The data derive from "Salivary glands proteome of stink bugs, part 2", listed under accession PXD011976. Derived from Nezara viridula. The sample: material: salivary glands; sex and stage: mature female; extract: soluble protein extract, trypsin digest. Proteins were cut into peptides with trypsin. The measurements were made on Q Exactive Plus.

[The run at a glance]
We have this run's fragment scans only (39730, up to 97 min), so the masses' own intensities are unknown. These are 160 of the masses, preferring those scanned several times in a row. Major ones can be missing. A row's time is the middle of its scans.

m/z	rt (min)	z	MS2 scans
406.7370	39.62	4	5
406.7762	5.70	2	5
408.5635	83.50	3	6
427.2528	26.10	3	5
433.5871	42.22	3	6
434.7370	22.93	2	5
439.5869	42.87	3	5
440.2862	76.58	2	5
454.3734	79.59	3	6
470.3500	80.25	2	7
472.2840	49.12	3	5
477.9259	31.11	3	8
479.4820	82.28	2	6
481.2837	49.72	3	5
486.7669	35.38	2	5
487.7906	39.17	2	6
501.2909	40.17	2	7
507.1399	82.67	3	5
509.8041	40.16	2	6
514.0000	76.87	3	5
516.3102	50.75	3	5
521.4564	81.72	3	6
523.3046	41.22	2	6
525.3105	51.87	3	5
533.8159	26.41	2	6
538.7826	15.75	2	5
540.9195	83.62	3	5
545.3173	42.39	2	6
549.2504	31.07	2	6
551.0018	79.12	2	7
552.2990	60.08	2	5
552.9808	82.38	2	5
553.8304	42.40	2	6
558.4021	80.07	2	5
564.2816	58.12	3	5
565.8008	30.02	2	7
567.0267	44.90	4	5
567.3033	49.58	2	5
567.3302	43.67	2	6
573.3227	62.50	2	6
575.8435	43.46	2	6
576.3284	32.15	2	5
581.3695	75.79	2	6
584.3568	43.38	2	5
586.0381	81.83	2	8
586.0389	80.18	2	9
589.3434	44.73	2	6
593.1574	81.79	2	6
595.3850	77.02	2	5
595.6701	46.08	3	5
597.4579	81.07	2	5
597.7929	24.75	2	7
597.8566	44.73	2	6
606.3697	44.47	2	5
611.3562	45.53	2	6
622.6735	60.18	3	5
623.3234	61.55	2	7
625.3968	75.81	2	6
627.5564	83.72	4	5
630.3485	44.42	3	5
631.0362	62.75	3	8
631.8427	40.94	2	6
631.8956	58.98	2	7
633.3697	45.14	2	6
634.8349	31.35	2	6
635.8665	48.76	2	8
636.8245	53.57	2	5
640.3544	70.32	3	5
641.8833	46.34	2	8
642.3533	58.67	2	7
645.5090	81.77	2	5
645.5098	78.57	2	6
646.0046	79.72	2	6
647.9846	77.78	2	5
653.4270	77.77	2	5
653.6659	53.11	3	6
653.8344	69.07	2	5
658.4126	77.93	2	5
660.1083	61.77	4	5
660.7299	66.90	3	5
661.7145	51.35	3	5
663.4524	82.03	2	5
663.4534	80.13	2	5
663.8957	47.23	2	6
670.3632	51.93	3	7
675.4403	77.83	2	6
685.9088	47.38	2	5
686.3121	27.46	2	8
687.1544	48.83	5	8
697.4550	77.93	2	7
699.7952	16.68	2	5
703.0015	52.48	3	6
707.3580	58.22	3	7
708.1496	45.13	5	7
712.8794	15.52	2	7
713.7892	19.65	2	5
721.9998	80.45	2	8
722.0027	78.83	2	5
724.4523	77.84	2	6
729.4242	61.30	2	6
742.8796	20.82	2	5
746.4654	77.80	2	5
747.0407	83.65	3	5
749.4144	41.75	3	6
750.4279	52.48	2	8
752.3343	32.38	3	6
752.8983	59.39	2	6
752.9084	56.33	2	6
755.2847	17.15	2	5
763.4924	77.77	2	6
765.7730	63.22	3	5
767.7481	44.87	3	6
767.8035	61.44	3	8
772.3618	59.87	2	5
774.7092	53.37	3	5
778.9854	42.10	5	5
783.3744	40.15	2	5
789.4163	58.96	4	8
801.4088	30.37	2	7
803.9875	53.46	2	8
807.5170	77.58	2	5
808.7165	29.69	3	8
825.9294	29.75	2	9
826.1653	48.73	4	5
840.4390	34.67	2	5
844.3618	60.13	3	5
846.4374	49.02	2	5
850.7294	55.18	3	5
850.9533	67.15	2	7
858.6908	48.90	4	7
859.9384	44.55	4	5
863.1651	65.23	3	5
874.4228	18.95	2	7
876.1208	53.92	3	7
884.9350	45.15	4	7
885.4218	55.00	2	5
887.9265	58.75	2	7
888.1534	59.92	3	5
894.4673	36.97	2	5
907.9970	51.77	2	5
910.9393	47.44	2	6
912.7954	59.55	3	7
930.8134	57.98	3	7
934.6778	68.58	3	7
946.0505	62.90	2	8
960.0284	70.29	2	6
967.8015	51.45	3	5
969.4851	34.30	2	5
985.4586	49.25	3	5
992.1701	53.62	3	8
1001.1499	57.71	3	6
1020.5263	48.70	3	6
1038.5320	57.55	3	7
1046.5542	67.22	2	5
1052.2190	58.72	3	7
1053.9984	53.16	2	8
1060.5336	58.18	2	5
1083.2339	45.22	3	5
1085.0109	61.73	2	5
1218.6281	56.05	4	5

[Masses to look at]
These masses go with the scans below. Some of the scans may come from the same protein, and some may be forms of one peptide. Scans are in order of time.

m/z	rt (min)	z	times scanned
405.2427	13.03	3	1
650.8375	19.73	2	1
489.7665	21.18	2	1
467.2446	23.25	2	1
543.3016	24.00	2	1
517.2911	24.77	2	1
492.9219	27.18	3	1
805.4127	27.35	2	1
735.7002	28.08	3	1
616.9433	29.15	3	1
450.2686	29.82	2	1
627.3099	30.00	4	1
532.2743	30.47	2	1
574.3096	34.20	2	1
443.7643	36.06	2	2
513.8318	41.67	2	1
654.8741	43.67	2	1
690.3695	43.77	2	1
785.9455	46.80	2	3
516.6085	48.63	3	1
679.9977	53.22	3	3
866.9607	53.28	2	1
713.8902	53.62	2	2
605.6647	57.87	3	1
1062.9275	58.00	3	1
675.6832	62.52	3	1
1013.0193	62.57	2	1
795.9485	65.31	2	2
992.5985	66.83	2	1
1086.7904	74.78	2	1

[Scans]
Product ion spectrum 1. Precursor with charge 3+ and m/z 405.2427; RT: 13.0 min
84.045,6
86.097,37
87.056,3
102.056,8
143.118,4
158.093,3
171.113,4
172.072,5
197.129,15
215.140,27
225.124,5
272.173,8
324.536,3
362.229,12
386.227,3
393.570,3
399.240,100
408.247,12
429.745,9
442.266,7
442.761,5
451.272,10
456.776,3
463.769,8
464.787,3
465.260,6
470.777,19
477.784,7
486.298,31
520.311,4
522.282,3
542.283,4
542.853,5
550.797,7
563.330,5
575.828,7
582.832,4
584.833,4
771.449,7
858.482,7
Suggested sequence: none found

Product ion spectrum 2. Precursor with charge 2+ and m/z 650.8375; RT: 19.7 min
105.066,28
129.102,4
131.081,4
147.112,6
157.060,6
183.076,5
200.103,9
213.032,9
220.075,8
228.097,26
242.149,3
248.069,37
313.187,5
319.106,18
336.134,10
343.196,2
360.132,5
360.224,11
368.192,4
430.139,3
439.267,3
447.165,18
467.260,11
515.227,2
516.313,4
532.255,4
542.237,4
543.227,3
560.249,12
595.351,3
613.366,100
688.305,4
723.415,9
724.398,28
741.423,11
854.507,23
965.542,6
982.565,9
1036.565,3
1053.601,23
Suggested sequence: SC(cam)AQLQPGVNVK - 99%
Interpreted peaks: 129.102 y1-H2O, 147.112 y1, 200.103 internal AQ, 220.075 a2, 242.149 internal QL, 248.069 b2, 313.187 internal AQL, 319.106 b3, 343.196 y3-NH3, 360.132 internal C(cam)AQ, 360.224 y3, 368.192 internal PGVN, 430.139 b4-NH3, 447.165 b4, 467.260 internal QLQP, 516.313 y5, 532.255 a5, 542.237 b5-H2O, 543.227 b5-NH3, 560.249 b5, 613.366 y6, 688.305 b6, 724.398 y7-NH3, 741.423 y7, 854.507 y8, 965.542 y9-NH3, 982.565 y9, 1053.601 y10

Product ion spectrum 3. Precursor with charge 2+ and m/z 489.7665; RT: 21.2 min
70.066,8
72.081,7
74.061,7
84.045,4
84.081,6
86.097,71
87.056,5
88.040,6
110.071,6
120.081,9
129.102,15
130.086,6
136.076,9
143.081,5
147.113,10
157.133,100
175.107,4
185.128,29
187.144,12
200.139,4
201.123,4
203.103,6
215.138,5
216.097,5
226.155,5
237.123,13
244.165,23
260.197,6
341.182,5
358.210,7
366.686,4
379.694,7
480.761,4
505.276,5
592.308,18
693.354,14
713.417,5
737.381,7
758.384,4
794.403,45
Suggested sequence: AITTSFNPK - 99%
Interpreted peaks: 70.066 Imm-P, 74.061 Imm-T, 84.081 Imm-K-NH3, 86.097 Imm-L/I, 87.056 Imm-N, 120.081 Imm-F, 129.102 y1-H2O, 130.086 y1-NH3, 147.113 y1, 157.133 a2, 175.107 internal TT-CO, 185.128 b2, 187.144 internal IT-CO, 203.103 internal TT, 215.138 internal IT, 226.155 y2-H2O, 244.165 y2, 341.182 y3-NH3, 358.210 y3, 480.761 parent-H2O 2+, 505.276 y4, 592.308 y5, 693.354 y6, 794.403 y7

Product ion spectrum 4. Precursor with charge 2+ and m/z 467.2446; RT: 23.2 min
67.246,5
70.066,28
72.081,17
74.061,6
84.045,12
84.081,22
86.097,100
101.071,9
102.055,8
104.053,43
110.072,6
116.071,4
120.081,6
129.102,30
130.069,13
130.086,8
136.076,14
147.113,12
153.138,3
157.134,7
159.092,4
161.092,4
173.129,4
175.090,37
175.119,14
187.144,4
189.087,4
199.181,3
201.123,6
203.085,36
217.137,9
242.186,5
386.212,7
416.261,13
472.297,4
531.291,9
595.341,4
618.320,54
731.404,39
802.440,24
Suggested sequence: MAISDQLR - 99%
Interpreted peaks: 84.045 Imm-Q-NH3, 86.097 Imm-L/I, 101.071 Imm-Q, 104.053 Imm-M, 173.129 internal IS-CO, 175.090 a2, 175.119 y1, 201.123 internal IS, 203.085 b2, 416.261 y3, 531.291 y4, 618.320 y5, 731.404 y6, 802.440 y7

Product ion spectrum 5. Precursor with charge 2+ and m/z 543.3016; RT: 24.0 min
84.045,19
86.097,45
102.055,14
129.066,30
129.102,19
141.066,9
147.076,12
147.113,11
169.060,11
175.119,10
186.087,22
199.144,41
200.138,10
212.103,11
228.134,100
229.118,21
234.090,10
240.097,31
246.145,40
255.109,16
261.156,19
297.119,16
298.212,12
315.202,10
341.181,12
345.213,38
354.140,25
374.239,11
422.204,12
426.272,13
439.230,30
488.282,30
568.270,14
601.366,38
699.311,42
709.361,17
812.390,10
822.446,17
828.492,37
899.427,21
Suggested sequence: EQGGIINLNK - 99%
Interpreted peaks: 84.045 Imm-E-H2O, 86.097 Imm-L/I, 102.055 a1, 129.102 y1-H2O, 147.113 y1, 228.134 internal GGI, 240.097 b2-H2O, 261.156 y2, 297.119 b3-H2O, 354.140 b4-H2O, 374.239 y3, 488.282 y4, 601.366 y5, 828.492 y8

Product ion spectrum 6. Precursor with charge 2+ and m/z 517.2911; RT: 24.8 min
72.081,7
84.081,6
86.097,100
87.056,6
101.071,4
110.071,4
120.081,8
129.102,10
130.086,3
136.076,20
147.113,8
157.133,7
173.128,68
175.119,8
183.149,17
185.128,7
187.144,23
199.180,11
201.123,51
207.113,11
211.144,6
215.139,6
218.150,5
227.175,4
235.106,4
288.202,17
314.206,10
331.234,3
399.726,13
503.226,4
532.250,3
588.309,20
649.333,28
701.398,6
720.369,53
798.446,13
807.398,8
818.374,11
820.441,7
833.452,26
Suggested sequence: SLIAGC(cam)TLAK - 99%
Interpreted peaks: 84.081 Imm-K-NH3, 86.097 Imm-L/I, 129.102 y1-H2O, 130.086 y1-NH3, 147.113 y1, 157.133 internal IA-CO, 173.128 a2, 185.128 internal IA, 187.144 internal TL-CO, 199.180 internal LI-CO, 201.123 b2, 215.139 internal TL, 218.150 y2, 227.175 internal LI, 314.206 b3, 331.234 y3, 649.333 y6, 720.369 y7, 833.452 y8

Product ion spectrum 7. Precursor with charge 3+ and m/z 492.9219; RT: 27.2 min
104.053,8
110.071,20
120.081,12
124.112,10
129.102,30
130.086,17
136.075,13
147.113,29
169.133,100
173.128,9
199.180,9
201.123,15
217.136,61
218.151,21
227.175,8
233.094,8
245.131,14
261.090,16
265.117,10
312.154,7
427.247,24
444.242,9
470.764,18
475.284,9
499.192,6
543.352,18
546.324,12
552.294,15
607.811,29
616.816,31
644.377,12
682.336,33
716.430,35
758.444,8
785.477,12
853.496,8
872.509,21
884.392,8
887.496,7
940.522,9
Suggested sequence: LMEYSHGLAGSLAK - 99%
Interpreted peaks: 104.053 Imm-M, 110.071 Imm-H, 129.102 y1-H2O, 130.086 y1-NH3, 136.075 Imm-Y, 147.113 y1, 201.123 y2-NH3, 217.136 a2, 218.151 y2, 233.094 internal ME-CO, 245.131 b2, 261.090 internal ME, 427.247 y9 2+, 470.764 y10 2+, 475.284 y5, 546.324 y6, 552.294 y11 2+, 607.811 y12-H2O 2+, 616.816 y12 2+, 682.336 y13 2+, 716.430 y8, 940.522 y10

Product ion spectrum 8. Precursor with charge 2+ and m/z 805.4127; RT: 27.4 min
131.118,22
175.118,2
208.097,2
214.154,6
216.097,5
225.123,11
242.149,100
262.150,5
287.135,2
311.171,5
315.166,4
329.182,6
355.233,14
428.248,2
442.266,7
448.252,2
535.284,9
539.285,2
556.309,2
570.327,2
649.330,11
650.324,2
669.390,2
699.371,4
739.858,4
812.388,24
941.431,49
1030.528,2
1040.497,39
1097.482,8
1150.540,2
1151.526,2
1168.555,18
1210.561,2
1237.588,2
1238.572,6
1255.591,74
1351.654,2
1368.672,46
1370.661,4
Suggested sequence: LQISQVEYNSSVSR - 99%
Interpreted peaks: 175.118 y1, 214.154 a2, 216.097 internal SQ, 225.123 b2-NH3, 242.149 b2, 262.150 y2, 311.171 internal QIS-H2O, 315.166 internal SQV, 329.182 internal QIS, 355.233 b3, 428.248 internal ISQV, 442.266 b4, 448.252 y4, 535.284 y5, 570.327 b5, 649.330 y6, 669.390 b6, 739.858 y13-H2O 2+, 812.388 y7, 941.431 y8, 1040.497 y9, 1150.540 y10-H2O, 1151.526 y10-NH3, 1168.555 y10, 1237.588 y11-H2O, 1238.572 y11-NH3, 1255.591 y11, 1351.654 y12-NH3, 1368.672 y12

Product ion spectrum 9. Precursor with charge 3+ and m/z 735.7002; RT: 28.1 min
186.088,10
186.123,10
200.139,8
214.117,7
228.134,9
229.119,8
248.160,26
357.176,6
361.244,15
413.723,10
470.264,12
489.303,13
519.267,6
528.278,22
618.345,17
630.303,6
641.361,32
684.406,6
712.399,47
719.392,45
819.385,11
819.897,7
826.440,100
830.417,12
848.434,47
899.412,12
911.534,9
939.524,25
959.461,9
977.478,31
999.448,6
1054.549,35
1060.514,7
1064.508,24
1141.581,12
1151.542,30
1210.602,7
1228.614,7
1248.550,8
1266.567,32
Suggested sequence: IREELANLDSSEETEQITK - 99%
Interpreted peaks: 186.088 internal AN, 200.139 internal NL-CO, 228.134 internal NL, 229.119 internal LD, 248.160 y2, 361.244 y3, 413.723 b7 2+, 470.264 b8 2+, 489.303 y4, 519.267 b9-NH3 2+, 528.278 b4, 618.345 y5, 641.361 b5, 684.406 a6, 712.399 b6, 719.392 y6, 826.440 b7, 830.417 y7-H2O, 848.434 y7, 911.534 a8, 939.524 b8, 959.461 y8-H2O, 977.478 y8, 1054.549 b9, 1064.508 y9, 1141.581 b10, 1151.542 y10, 1210.602 b11-H2O, 1228.614 b11, 1248.550 y11-H2O, 1266.567 y11

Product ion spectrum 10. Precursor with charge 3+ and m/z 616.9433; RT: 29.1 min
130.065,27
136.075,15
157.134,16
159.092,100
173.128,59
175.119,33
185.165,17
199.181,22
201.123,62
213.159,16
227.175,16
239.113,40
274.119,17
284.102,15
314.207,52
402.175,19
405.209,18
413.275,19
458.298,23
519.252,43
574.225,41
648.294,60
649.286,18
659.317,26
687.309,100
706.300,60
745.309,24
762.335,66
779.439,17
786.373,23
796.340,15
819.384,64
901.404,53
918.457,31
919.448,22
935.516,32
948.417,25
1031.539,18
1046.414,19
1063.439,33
Suggested sequence: THYDGIVDWNENTER - 99%
Interpreted peaks: 136.075 Imm-Y, 159.092 Imm-W, 175.119 y1, 185.165 internal IV-CO, 213.159 internal IV, 239.113 b2, 402.175 b3, 405.209 y3, 519.252 y4, 574.225 b5, 648.294 y5, 659.317 a6, 687.309 b6, 745.309 y6-NH3, 762.335 y6, 786.373 b7, 901.404 b8, 948.417 y7, 1046.414 y8-NH3, 1063.439 y8

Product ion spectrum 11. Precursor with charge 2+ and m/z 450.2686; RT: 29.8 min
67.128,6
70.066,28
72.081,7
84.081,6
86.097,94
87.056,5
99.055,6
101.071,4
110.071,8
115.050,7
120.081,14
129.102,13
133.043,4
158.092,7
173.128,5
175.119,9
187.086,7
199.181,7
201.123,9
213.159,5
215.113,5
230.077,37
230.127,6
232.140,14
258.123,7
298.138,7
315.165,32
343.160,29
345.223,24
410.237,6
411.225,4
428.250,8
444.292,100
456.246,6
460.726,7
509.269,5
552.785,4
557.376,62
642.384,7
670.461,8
Suggested sequence: GGDLIVIGR - 99%
Interpreted peaks: 72.081 Imm-V, 86.097 Imm-L/I, 87.056 a2, 115.050 b2, 158.092 y1-NH3, 175.119 y1, 213.159 internal IV, 215.113 y2-NH3, 230.077 b3, 232.140 y2, 315.165 a4, 343.160 b4, 345.223 y3, 428.250 a5, 444.292 y4, 456.246 b5, 557.376 y5, 670.461 y6

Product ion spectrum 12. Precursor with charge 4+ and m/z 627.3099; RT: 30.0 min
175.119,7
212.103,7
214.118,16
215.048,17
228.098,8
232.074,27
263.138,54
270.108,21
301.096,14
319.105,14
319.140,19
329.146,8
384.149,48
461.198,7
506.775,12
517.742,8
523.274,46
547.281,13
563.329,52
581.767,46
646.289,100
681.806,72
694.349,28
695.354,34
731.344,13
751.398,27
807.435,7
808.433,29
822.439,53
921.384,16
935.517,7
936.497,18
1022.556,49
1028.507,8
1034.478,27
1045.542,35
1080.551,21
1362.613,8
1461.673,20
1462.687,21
Suggested sequence: not identified

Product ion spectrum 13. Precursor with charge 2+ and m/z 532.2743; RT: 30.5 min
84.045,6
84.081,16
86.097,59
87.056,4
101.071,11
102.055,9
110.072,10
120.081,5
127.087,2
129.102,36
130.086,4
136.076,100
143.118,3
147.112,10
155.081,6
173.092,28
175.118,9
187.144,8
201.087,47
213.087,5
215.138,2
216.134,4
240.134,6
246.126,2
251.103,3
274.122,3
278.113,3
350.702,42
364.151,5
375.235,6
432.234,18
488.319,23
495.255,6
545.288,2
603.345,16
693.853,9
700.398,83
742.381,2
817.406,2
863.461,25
Suggested sequence: AEYPDLSLR - 99%
Interpreted peaks: 84.045 Imm-E-H2O, 86.097 Imm-L/I, 102.055 Imm-E, 136.076 Imm-Y, 173.092 a2, 175.118 y1, 201.087 b2, 213.087 internal PD, 350.702 y6 2+, 364.151 b3, 375.235 y3, 432.234 y7 2+, 488.319 y4, 603.345 y5, 700.398 y6, 863.461 y7

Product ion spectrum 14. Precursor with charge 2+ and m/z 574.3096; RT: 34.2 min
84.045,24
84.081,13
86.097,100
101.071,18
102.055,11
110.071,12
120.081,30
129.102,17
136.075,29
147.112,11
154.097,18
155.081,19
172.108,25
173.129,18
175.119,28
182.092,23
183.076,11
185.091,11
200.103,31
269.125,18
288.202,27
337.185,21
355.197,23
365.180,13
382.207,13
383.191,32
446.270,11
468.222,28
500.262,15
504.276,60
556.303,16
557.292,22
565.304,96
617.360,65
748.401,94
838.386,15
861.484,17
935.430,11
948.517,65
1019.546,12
Suggested sequence: QASIMLSELR - 99%
Interpreted peaks: 84.045 Imm-E-H2O, 86.097 Imm-L/I, 101.071 a1, 102.055 Imm-E, 172.108 a2, 175.119 y1, 182.092 b2-H2O, 183.076 b2-NH3, 200.103 b2, 269.125 b3-H2O, 288.202 y2, 382.207 b4-H2O, 383.191 b4-NH3, 504.276 y4, 565.304 parent-H2O 2+, 617.360 y5, 748.401 y6, 861.484 y7, 948.517 y8, 1019.546 y9

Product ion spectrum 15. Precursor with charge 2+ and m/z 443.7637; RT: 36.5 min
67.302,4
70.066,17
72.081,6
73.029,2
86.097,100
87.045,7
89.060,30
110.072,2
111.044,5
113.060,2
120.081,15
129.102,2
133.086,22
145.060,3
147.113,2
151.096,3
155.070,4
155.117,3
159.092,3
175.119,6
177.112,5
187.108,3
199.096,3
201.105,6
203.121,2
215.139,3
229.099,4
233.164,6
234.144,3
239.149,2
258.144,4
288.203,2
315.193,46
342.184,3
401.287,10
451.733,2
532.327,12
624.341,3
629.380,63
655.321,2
Suggested sequence: SGIPMLIR - 99%
Interpreted peaks: 70.066 Imm-P, 86.097 Imm-L/I, 145.060 b2, 175.119 y1, 201.105 internal PM-CO, 229.099 internal PM, 258.144 b3, 288.203 y2, 315.193 y5 2+, 342.184 internal IPM, 401.287 y3, 532.327 y4, 629.380 y5

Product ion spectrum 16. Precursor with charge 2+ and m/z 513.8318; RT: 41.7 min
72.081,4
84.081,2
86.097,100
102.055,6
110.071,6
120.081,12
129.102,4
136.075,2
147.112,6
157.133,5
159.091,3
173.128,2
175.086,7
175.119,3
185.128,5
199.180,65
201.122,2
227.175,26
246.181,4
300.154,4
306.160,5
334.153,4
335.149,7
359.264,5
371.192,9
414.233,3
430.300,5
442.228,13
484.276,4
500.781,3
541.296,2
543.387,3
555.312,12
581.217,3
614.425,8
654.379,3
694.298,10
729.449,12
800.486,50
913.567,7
Suggested sequence: LLADALAIVK - 99%
Interpreted peaks: 72.081 Imm-V, 84.081 Imm-K-NH3, 86.097 Imm-L/I, 129.102 y1-H2O, 147.112 y1, 157.133 internal LA-CO, 185.128 internal LA, 199.180 a2, 227.175 b2, 246.181 y2, 300.154 internal LAD, 359.264 y3, 371.192 internal LADA, 430.300 y4, 484.276 b5, 543.387 y5, 614.425 y6, 729.449 y7, 800.486 y8, 913.567 y9

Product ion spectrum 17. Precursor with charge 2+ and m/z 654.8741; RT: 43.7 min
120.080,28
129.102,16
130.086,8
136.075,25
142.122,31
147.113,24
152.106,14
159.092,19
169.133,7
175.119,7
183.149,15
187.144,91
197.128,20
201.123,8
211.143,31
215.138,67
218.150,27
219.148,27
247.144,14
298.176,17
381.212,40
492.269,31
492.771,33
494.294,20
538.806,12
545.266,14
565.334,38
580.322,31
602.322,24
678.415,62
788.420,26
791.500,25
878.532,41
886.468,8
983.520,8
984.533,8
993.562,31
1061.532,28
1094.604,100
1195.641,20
Suggested sequence: LTTDSILALYAK - 99%
Interpreted peaks: 129.102 y1-H2O, 130.086 y1-NH3, 136.075 Imm-Y, 147.113 y1, 187.144 a2, 197.128 b2-H2O, 201.123 y2-NH3, 215.138 b2, 218.150 y2, 298.176 b3-H2O, 381.212 y3, 494.294 y4, 538.806 y10-H2O 2+, 565.334 y5, 678.415 y6, 791.500 y7, 878.532 y8, 993.562 y9, 1094.604 y10, 1195.641 y11

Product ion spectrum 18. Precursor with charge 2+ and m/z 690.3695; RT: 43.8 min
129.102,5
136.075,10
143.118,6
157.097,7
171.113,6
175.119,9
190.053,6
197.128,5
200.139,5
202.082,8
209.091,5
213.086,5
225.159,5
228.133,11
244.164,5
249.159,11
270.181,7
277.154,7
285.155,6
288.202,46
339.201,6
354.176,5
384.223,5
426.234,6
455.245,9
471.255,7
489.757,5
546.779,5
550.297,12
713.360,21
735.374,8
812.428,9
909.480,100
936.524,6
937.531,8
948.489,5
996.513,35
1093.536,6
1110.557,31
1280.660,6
Suggested sequence: VGLNSPVYFDLR - 99%
Interpreted peaks: 129.102 a2, 136.075 Imm-Y, 143.118 internal GL-CO, 157.097 b2, 171.113 internal GL, 175.119 y1, 197.128 internal PV, 200.139 internal LN-CO, 202.082 internal NS, 228.133 internal LN, 270.181 b3, 285.155 internal GLN, 288.202 y2, 384.223 b4, 455.245 y7 2+, 471.255 b5, 489.757 y8-H2O 2+, 546.779 y9-H2O 2+, 550.297 y4, 713.360 y5, 735.374 internal PVYFDL, 812.428 y6, 909.480 y7, 996.513 y8, 1093.536 y9-NH3, 1110.557 y9, 1280.660 y11

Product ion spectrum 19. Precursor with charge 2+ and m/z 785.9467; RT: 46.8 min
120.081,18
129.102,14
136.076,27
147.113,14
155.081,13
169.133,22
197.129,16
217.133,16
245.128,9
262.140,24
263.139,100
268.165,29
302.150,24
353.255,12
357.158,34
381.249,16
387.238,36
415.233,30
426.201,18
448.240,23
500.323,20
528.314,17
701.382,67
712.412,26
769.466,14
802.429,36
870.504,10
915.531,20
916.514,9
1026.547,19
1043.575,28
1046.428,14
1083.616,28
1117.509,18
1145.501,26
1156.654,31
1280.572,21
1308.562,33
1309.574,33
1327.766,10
Suggested sequence: FPGLIQLTPGVSVDK - 99%
Interpreted peaks: 120.081 Imm-F, 129.102 y1-H2O, 147.113 y1, 155.081 internal PG, 217.133 a2, 245.128 b2, 262.140 y2, 268.165 internal PGL, 302.150 b3, 381.249 internal PGLI, 387.238 a4, 415.233 b4, 448.240 y4, 500.323 a5, 528.314 b5, 701.382 y7, 712.412 y14 2+, 769.466 b7, 802.429 y8, 870.504 b8, 1026.547 y10-NH3, 1043.575 y10, 1156.654 y11

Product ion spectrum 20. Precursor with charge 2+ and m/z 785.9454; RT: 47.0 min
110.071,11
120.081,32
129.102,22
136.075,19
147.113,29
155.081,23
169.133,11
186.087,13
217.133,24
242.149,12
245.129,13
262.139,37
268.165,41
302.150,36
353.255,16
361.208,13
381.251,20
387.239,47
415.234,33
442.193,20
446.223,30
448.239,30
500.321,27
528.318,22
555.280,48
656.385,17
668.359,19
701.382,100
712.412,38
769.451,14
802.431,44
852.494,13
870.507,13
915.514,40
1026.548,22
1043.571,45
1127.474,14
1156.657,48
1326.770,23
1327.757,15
The same precursor as scan 19 and at about the same time. The peaks in common include scan 19's y1, y2, y4, y7, y8, y10, y11 and y14 2+.
Suggested sequence: FPGLIQLTPGVSVDK - 99%
Interpreted peaks: 120.081 Imm-F, 129.102 y1-H2O, 147.113 y1, 155.081 internal PG, 217.133 a2, 242.149 internal IQ, 245.129 b2, 262.139 y2, 268.165 internal PGL, 302.150 b3, 361.208 y3, 381.251 internal PGLI, 387.239 a4, 415.234 b4, 448.239 y4, 500.321 a5, 528.318 b5, 555.280 internal PGVSVD, 701.382 y7, 712.412 y14 2+, 802.431 y8, 852.494 b8-H2O, 870.507 b8, 915.514 y9, 1026.548 y10-NH3, 1043.571 y10, 1156.657 y11, 1326.770 y13

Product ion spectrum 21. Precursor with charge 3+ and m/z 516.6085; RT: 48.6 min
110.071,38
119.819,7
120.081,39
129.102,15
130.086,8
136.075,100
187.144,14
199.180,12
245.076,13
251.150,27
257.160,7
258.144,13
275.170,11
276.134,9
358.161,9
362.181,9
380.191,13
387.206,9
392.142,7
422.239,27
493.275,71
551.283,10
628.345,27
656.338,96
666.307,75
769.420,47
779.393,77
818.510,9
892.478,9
Suggested sequence: HLELYLLDEFQK - 99%
Interpreted peaks: 110.071 Imm-H, 120.081 Imm-F, 129.102 y1-H2O, 130.086 y1-NH3, 136.075 Imm-Y, 245.076 internal DE, 251.150 b2, 257.160 y2-H2O, 258.144 y2-NH3, 275.170 y2, 276.134 internal FQ, 358.161 internal LDE, 362.181 b3-H2O, 380.191 b3, 392.142 internal DEF, 422.239 y3, 493.275 b4, 551.283 y4, 628.345 a5, 656.338 b5, 666.307 y5, 769.420 b6, 779.393 y6, 892.478 y7

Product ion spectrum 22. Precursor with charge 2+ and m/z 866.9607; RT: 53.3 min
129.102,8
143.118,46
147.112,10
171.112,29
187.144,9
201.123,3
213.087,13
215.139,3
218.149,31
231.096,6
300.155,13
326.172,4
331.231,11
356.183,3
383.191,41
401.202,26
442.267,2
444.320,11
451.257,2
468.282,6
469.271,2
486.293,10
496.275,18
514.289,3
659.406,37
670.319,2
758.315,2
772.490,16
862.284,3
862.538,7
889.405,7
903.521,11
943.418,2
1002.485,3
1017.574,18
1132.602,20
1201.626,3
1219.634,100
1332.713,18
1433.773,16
Suggested sequence: GIETISDNMISQLIAK - 99%
Interpreted peaks: 129.102 y1-H2O, 143.118 a2, 147.112 y1, 171.112 b2, 187.144 internal TI-CO, 201.123 y2-NH3, 213.087 internal ET-H2O, 215.139 internal TI, 218.149 y2, 231.096 internal ET, 300.155 b3, 331.231 y3, 383.191 b4-H2O, 401.202 b4, 442.267 internal ISQL, 444.320 y4, 486.293 a5, 496.275 b5-H2O, 514.289 b5, 659.406 y6, 772.490 y7, 903.521 y8, 943.418 b9-H2O, 1017.574 y9, 1132.602 y10, 1201.626 y11-H2O, 1219.634 y11, 1332.713 y12, 1433.773 y13

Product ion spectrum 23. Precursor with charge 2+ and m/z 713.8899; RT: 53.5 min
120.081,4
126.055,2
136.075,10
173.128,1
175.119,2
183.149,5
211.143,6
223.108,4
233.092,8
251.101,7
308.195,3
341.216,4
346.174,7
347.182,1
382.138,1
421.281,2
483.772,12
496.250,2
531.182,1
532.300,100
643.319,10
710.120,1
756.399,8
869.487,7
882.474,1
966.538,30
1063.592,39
Suggested sequence: YSLPPLIFSAYR - 99%
Interpreted peaks: 120.081 Imm-F, 136.075 Imm-Y, 175.119 y1, 183.149 internal LP-CO, 211.143 internal LP, 223.108 a2, 233.092 b2-H2O, 251.101 b2, 308.195 internal LPP, 346.174 b3-H2O, 421.281 internal LPPL, 483.772 y8 2+, 496.250 y4, 532.300 y9 2+, 643.319 y5, 756.399 y6, 869.487 y7, 966.538 y8, 1063.592 y9

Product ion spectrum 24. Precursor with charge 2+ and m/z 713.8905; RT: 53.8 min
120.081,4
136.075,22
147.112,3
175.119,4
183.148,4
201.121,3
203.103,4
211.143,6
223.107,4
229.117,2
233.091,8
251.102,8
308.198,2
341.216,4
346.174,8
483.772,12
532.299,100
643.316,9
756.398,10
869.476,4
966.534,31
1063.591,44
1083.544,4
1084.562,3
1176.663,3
The same precursor as scan 23 and at about the same time. Recurring here: scan 23's y1, y5, y6, y7, y8, y8 2+, y9 and y9 2+.
Suggested sequence: YSLPPLIFSAYR - 99%
Interpreted peaks: 120.081 Imm-F, 136.075 Imm-Y, 175.119 y1, 183.148 internal LP-CO, 201.121 internal SL, 211.143 internal LP, 223.107 a2, 233.091 b2-H2O, 251.102 b2, 308.198 internal LPP, 346.174 b3-H2O, 483.772 y8 2+, 532.299 y9 2+, 643.316 y5, 756.398 y6, 869.476 y7, 966.534 y8, 1063.591 y9, 1176.663 y10

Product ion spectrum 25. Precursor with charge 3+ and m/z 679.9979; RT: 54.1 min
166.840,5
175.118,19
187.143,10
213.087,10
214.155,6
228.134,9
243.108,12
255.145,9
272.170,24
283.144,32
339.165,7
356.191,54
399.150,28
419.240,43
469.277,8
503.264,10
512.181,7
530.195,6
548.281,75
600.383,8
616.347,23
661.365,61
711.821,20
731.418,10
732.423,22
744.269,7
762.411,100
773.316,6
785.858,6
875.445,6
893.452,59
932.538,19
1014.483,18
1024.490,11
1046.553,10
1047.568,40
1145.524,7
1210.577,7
Suggested sequence: INQIFPDGEMMTIEFPR - 99%
Interpreted peaks: 175.118 y1, 213.087 internal PD, 228.134 b2, 243.108 internal NQ, 255.145 y2-NH3, 272.170 y2, 339.165 b3-NH3, 356.191 b3, 399.150 internal PDGE, 419.240 y3, 469.277 b4, 548.281 y4, 616.347 b5, 661.365 y5, 711.821 y12 2+, 762.411 y6, 875.445 y7-H2O, 893.452 y7, 1014.483 b9, 1024.490 y8, 1145.524 b10

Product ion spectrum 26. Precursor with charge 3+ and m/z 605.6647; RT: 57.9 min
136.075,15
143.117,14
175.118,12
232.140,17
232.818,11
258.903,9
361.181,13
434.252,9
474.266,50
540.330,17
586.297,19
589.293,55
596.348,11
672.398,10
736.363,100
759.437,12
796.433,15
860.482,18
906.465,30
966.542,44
Suggested sequence: LSHFTPLLGIFDLEGR - 99%
Interpreted peaks: 175.118 y1, 232.140 y2, 361.181 y3, 474.266 y4, 586.297 b5, 589.293 y5, 736.363 y6, 796.433 b7, 906.465 y8, 966.542 b9

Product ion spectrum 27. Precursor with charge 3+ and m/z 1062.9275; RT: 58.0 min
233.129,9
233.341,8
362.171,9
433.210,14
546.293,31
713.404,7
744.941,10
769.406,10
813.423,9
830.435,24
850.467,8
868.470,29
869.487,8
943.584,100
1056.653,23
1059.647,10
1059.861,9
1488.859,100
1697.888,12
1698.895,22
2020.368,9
Suggested sequence: FVENLNIKPNVIC(cam)GVPYTALPISTLVSVK via the M+1 peak - 60%
Interpreted peaks: 362.171 internal PYT, 744.941 y14 2+, 813.423 b7-NH3, 830.435 b7, 943.584 y9, 1056.653 y10, 1488.859 y14, 1697.888 b15, 1698.895 b15 13C

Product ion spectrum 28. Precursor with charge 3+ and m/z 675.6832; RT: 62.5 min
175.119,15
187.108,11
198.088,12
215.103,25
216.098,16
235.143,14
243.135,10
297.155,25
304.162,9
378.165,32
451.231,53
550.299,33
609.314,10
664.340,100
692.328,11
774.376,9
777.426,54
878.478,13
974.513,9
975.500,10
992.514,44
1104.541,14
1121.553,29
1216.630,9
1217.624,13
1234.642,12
Suggested sequence: VDYVNTVLENTLNVFER - 99%
Interpreted peaks: 175.119 y1, 187.108 a2, 198.088 internal NT-H2O, 215.103 b2, 216.098 internal NT, 243.135 internal LE, 304.162 y2, 378.165 b3, 451.231 y3, 550.299 y4, 609.314 y10-NH3 2+, 664.340 y5, 692.328 b6, 774.376 b7-NH3, 777.426 y6, 878.478 y7, 974.513 y8-H2O, 975.500 y8-NH3, 992.514 y8, 1104.541 y9-NH3, 1121.553 y9, 1216.630 y10-H2O, 1217.624 y10-NH3, 1234.642 y10

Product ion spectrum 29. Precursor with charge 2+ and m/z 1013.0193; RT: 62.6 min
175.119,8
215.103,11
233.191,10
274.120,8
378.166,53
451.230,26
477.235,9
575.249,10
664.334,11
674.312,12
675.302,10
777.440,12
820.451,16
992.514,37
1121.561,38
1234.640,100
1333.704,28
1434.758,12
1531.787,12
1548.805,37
The same neutral mass as scan 28, at another charge and at about the same time. The peaks in common include scan 28's b2, b3, y1, y3, y5, y8, y9 and y10.
Suggested sequence: VDYVNTVLENTLNVFER - 99%
Interpreted peaks: 175.119 y1, 215.103 b2, 378.166 b3, 451.230 y3, 477.235 b4, 664.334 y5, 674.312 b6-H2O, 675.302 b6-NH3, 992.514 y8, 1121.561 y9, 1234.640 y10, 1333.704 y11, 1434.758 y12, 1531.787 y13-NH3, 1548.805 y13

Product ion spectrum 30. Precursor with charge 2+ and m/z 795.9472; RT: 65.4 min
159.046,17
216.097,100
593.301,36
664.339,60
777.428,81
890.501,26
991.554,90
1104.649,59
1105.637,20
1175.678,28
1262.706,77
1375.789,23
Suggested sequence: SQLSALTLLAGVFDR - 99%
Interpreted peaks: 216.097 b2, 593.301 y5, 664.339 y6, 777.428 y7, 890.501 y8, 991.554 y9, 1104.649 y10, 1175.678 y11, 1262.706 y12, 1375.789 y13

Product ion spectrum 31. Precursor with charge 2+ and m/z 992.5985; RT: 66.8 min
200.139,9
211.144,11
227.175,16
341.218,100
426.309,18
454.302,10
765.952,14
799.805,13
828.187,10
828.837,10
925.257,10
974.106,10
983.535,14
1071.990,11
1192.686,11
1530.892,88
Suggested sequence: LLNIPLQTYNNILTILK - 90%
Interpreted peaks: 211.144 internal IP, 227.175 b2, 341.218 b3, 426.309 a4, 454.302 b4, 765.952 y13 2+, 1192.686 y10, 1530.892 y13

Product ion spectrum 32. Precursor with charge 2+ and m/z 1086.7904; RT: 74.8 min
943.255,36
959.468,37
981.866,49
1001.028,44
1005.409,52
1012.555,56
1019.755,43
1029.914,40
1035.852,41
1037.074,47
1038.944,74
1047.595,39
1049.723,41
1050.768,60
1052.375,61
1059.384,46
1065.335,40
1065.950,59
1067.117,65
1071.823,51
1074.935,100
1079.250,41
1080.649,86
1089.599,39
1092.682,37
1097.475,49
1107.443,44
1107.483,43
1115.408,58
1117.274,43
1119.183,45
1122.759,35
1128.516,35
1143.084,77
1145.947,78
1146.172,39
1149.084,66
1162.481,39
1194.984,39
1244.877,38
Suggested sequence: no reliable match

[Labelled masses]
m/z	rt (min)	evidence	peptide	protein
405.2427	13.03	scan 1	unlabelled	-
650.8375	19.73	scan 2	SC(cam)AQLQPGVNVK	Vacuolar protein sorting-associated protein 35 (A0A9P0HJ43)
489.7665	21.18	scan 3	AITTSFNPK	Uridine 5'-monophosphate synthase (A0A9P0E7X1)
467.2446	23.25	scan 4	MAISDQLR	Vacuolar protein sorting-associated protein 35 (A0A9P0HJ43)
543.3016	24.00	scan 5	EQGGIINLNK	Uridine 5'-monophosphate synthase (A0A9P0E7X1)
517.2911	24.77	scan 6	SLIAGC(cam)TLAK	Uridine 5'-monophosphate synthase (A0A9P0E7X1)
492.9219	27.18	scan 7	LMEYSHGLAGSLAK	Vacuolar protein sorting-associated protein 35 (A0A9P0HJ43)
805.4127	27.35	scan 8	LQISQVEYNSSVSR	Vacuolar protein sorting-associated protein 35 (A0A9P0HJ43)
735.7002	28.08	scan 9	IREELANLDSSEETEQITK	Vacuolar protein sorting-associated protein 35 (A0A9P0HJ43)
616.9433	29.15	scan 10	THYDGIVDWNENTER	Uridine 5'-monophosphate synthase (A0A9P0E7X1)
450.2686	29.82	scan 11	GGDLIVIGR	Uridine 5'-monophosphate synthase (A0A9P0E7X1)
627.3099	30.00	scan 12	unlabelled	-
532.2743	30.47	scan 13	AEYPDLSLR	Vacuolar protein sorting-associated protein 35 (A0A9P0HJ43)
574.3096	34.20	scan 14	QASIMLSELR	Vacuolar protein sorting-associated protein 35 (A0A9P0HJ43)
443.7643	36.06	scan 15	SGIPMLIR	Uridine 5'-monophosphate synthase (A0A9P0E7X1)
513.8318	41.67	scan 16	LLADALAIVK	Vacuolar protein sorting-associated protein 35 (A0A9P0HJ43)
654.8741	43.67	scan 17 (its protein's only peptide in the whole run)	LTTDSILALYAK	Arf-GAP domain-containing protein (A0A9P0EB92) (rests on one peptide)
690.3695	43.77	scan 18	VGLNSPVYFDLR	Uridine 5'-monophosphate synthase (A0A9P0E7X1)
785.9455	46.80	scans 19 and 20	FPGLIQLTPGVSVDK	Uridine 5'-monophosphate synthase (A0A9P0E7X1)
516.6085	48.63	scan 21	HLELYLLDEFQK	Vacuolar protein sorting-associated protein 35 (A0A9P0HJ43)
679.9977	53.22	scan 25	INQIFPDGEMMTIEFPR	Uridine 5'-monophosphate synthase (A0A9P0E7X1)
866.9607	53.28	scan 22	GIETISDNMISQLIAK	Vacuolar protein sorting-associated protein 35 (A0A9P0HJ43)
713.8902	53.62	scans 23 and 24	YSLPPLIFSAYR	Vacuolar protein sorting-associated protein 35 (A0A9P0HJ43)
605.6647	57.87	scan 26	LSHFTPLLGIFDLEGR	Vacuolar protein sorting-associated protein 35 (A0A9P0HJ43)
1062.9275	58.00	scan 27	FVENLNIKPNVIC(cam)GVPYTALPISTLVSVK via the M+1 peak (uncertain)	Uridine 5'-monophosphate synthase (A0A9P0E7X1), if the peptide is right
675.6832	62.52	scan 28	VDYVNTVLENTLNVFER	Vacuolar protein sorting-associated protein 35 (A0A9P0HJ43)
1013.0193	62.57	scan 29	VDYVNTVLENTLNVFER	Vacuolar protein sorting-associated protein 35 (A0A9P0HJ43)
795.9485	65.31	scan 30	SQLSALTLLAGVFDR	Vacuolar protein sorting-associated protein 35 (A0A9P0HJ43)
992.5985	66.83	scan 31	LLNIPLQTYNNILTILK	Vacuolar protein sorting-associated protein 35 (A0A9P0HJ43)
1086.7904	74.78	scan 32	unlabelled	-

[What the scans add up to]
- Scans 2, 4, 7, 8, 9, 13, 14, 16, 21, 22, 23, 24, 26, 28, 29, 30 and 31: 15 peptides of Vacuolar protein sorting-associated protein 35 (NEZAVI_LOCUS11469, A0A9P0HJ43). These scans cover residues 17-26, 47-56, 70-89, 285-296, 367-397, 402-434, 528-539, 561-583, 624-638 and 733-767 of its 786 residues.
- Scans 3, 5, 6, 10, 11, 15, 18, 19, 20 and 25: 9 peptides of Uridine 5'-monophosphate synthase (NEZAVI_LOCUS2519, A0A9P0E7X1). These scans cover residues 30-41, 89-96, 156-165, 203-219, 230-239, 280-294, 397-411 and 431-448 of its 478 residues. Scan 27 may belong here too.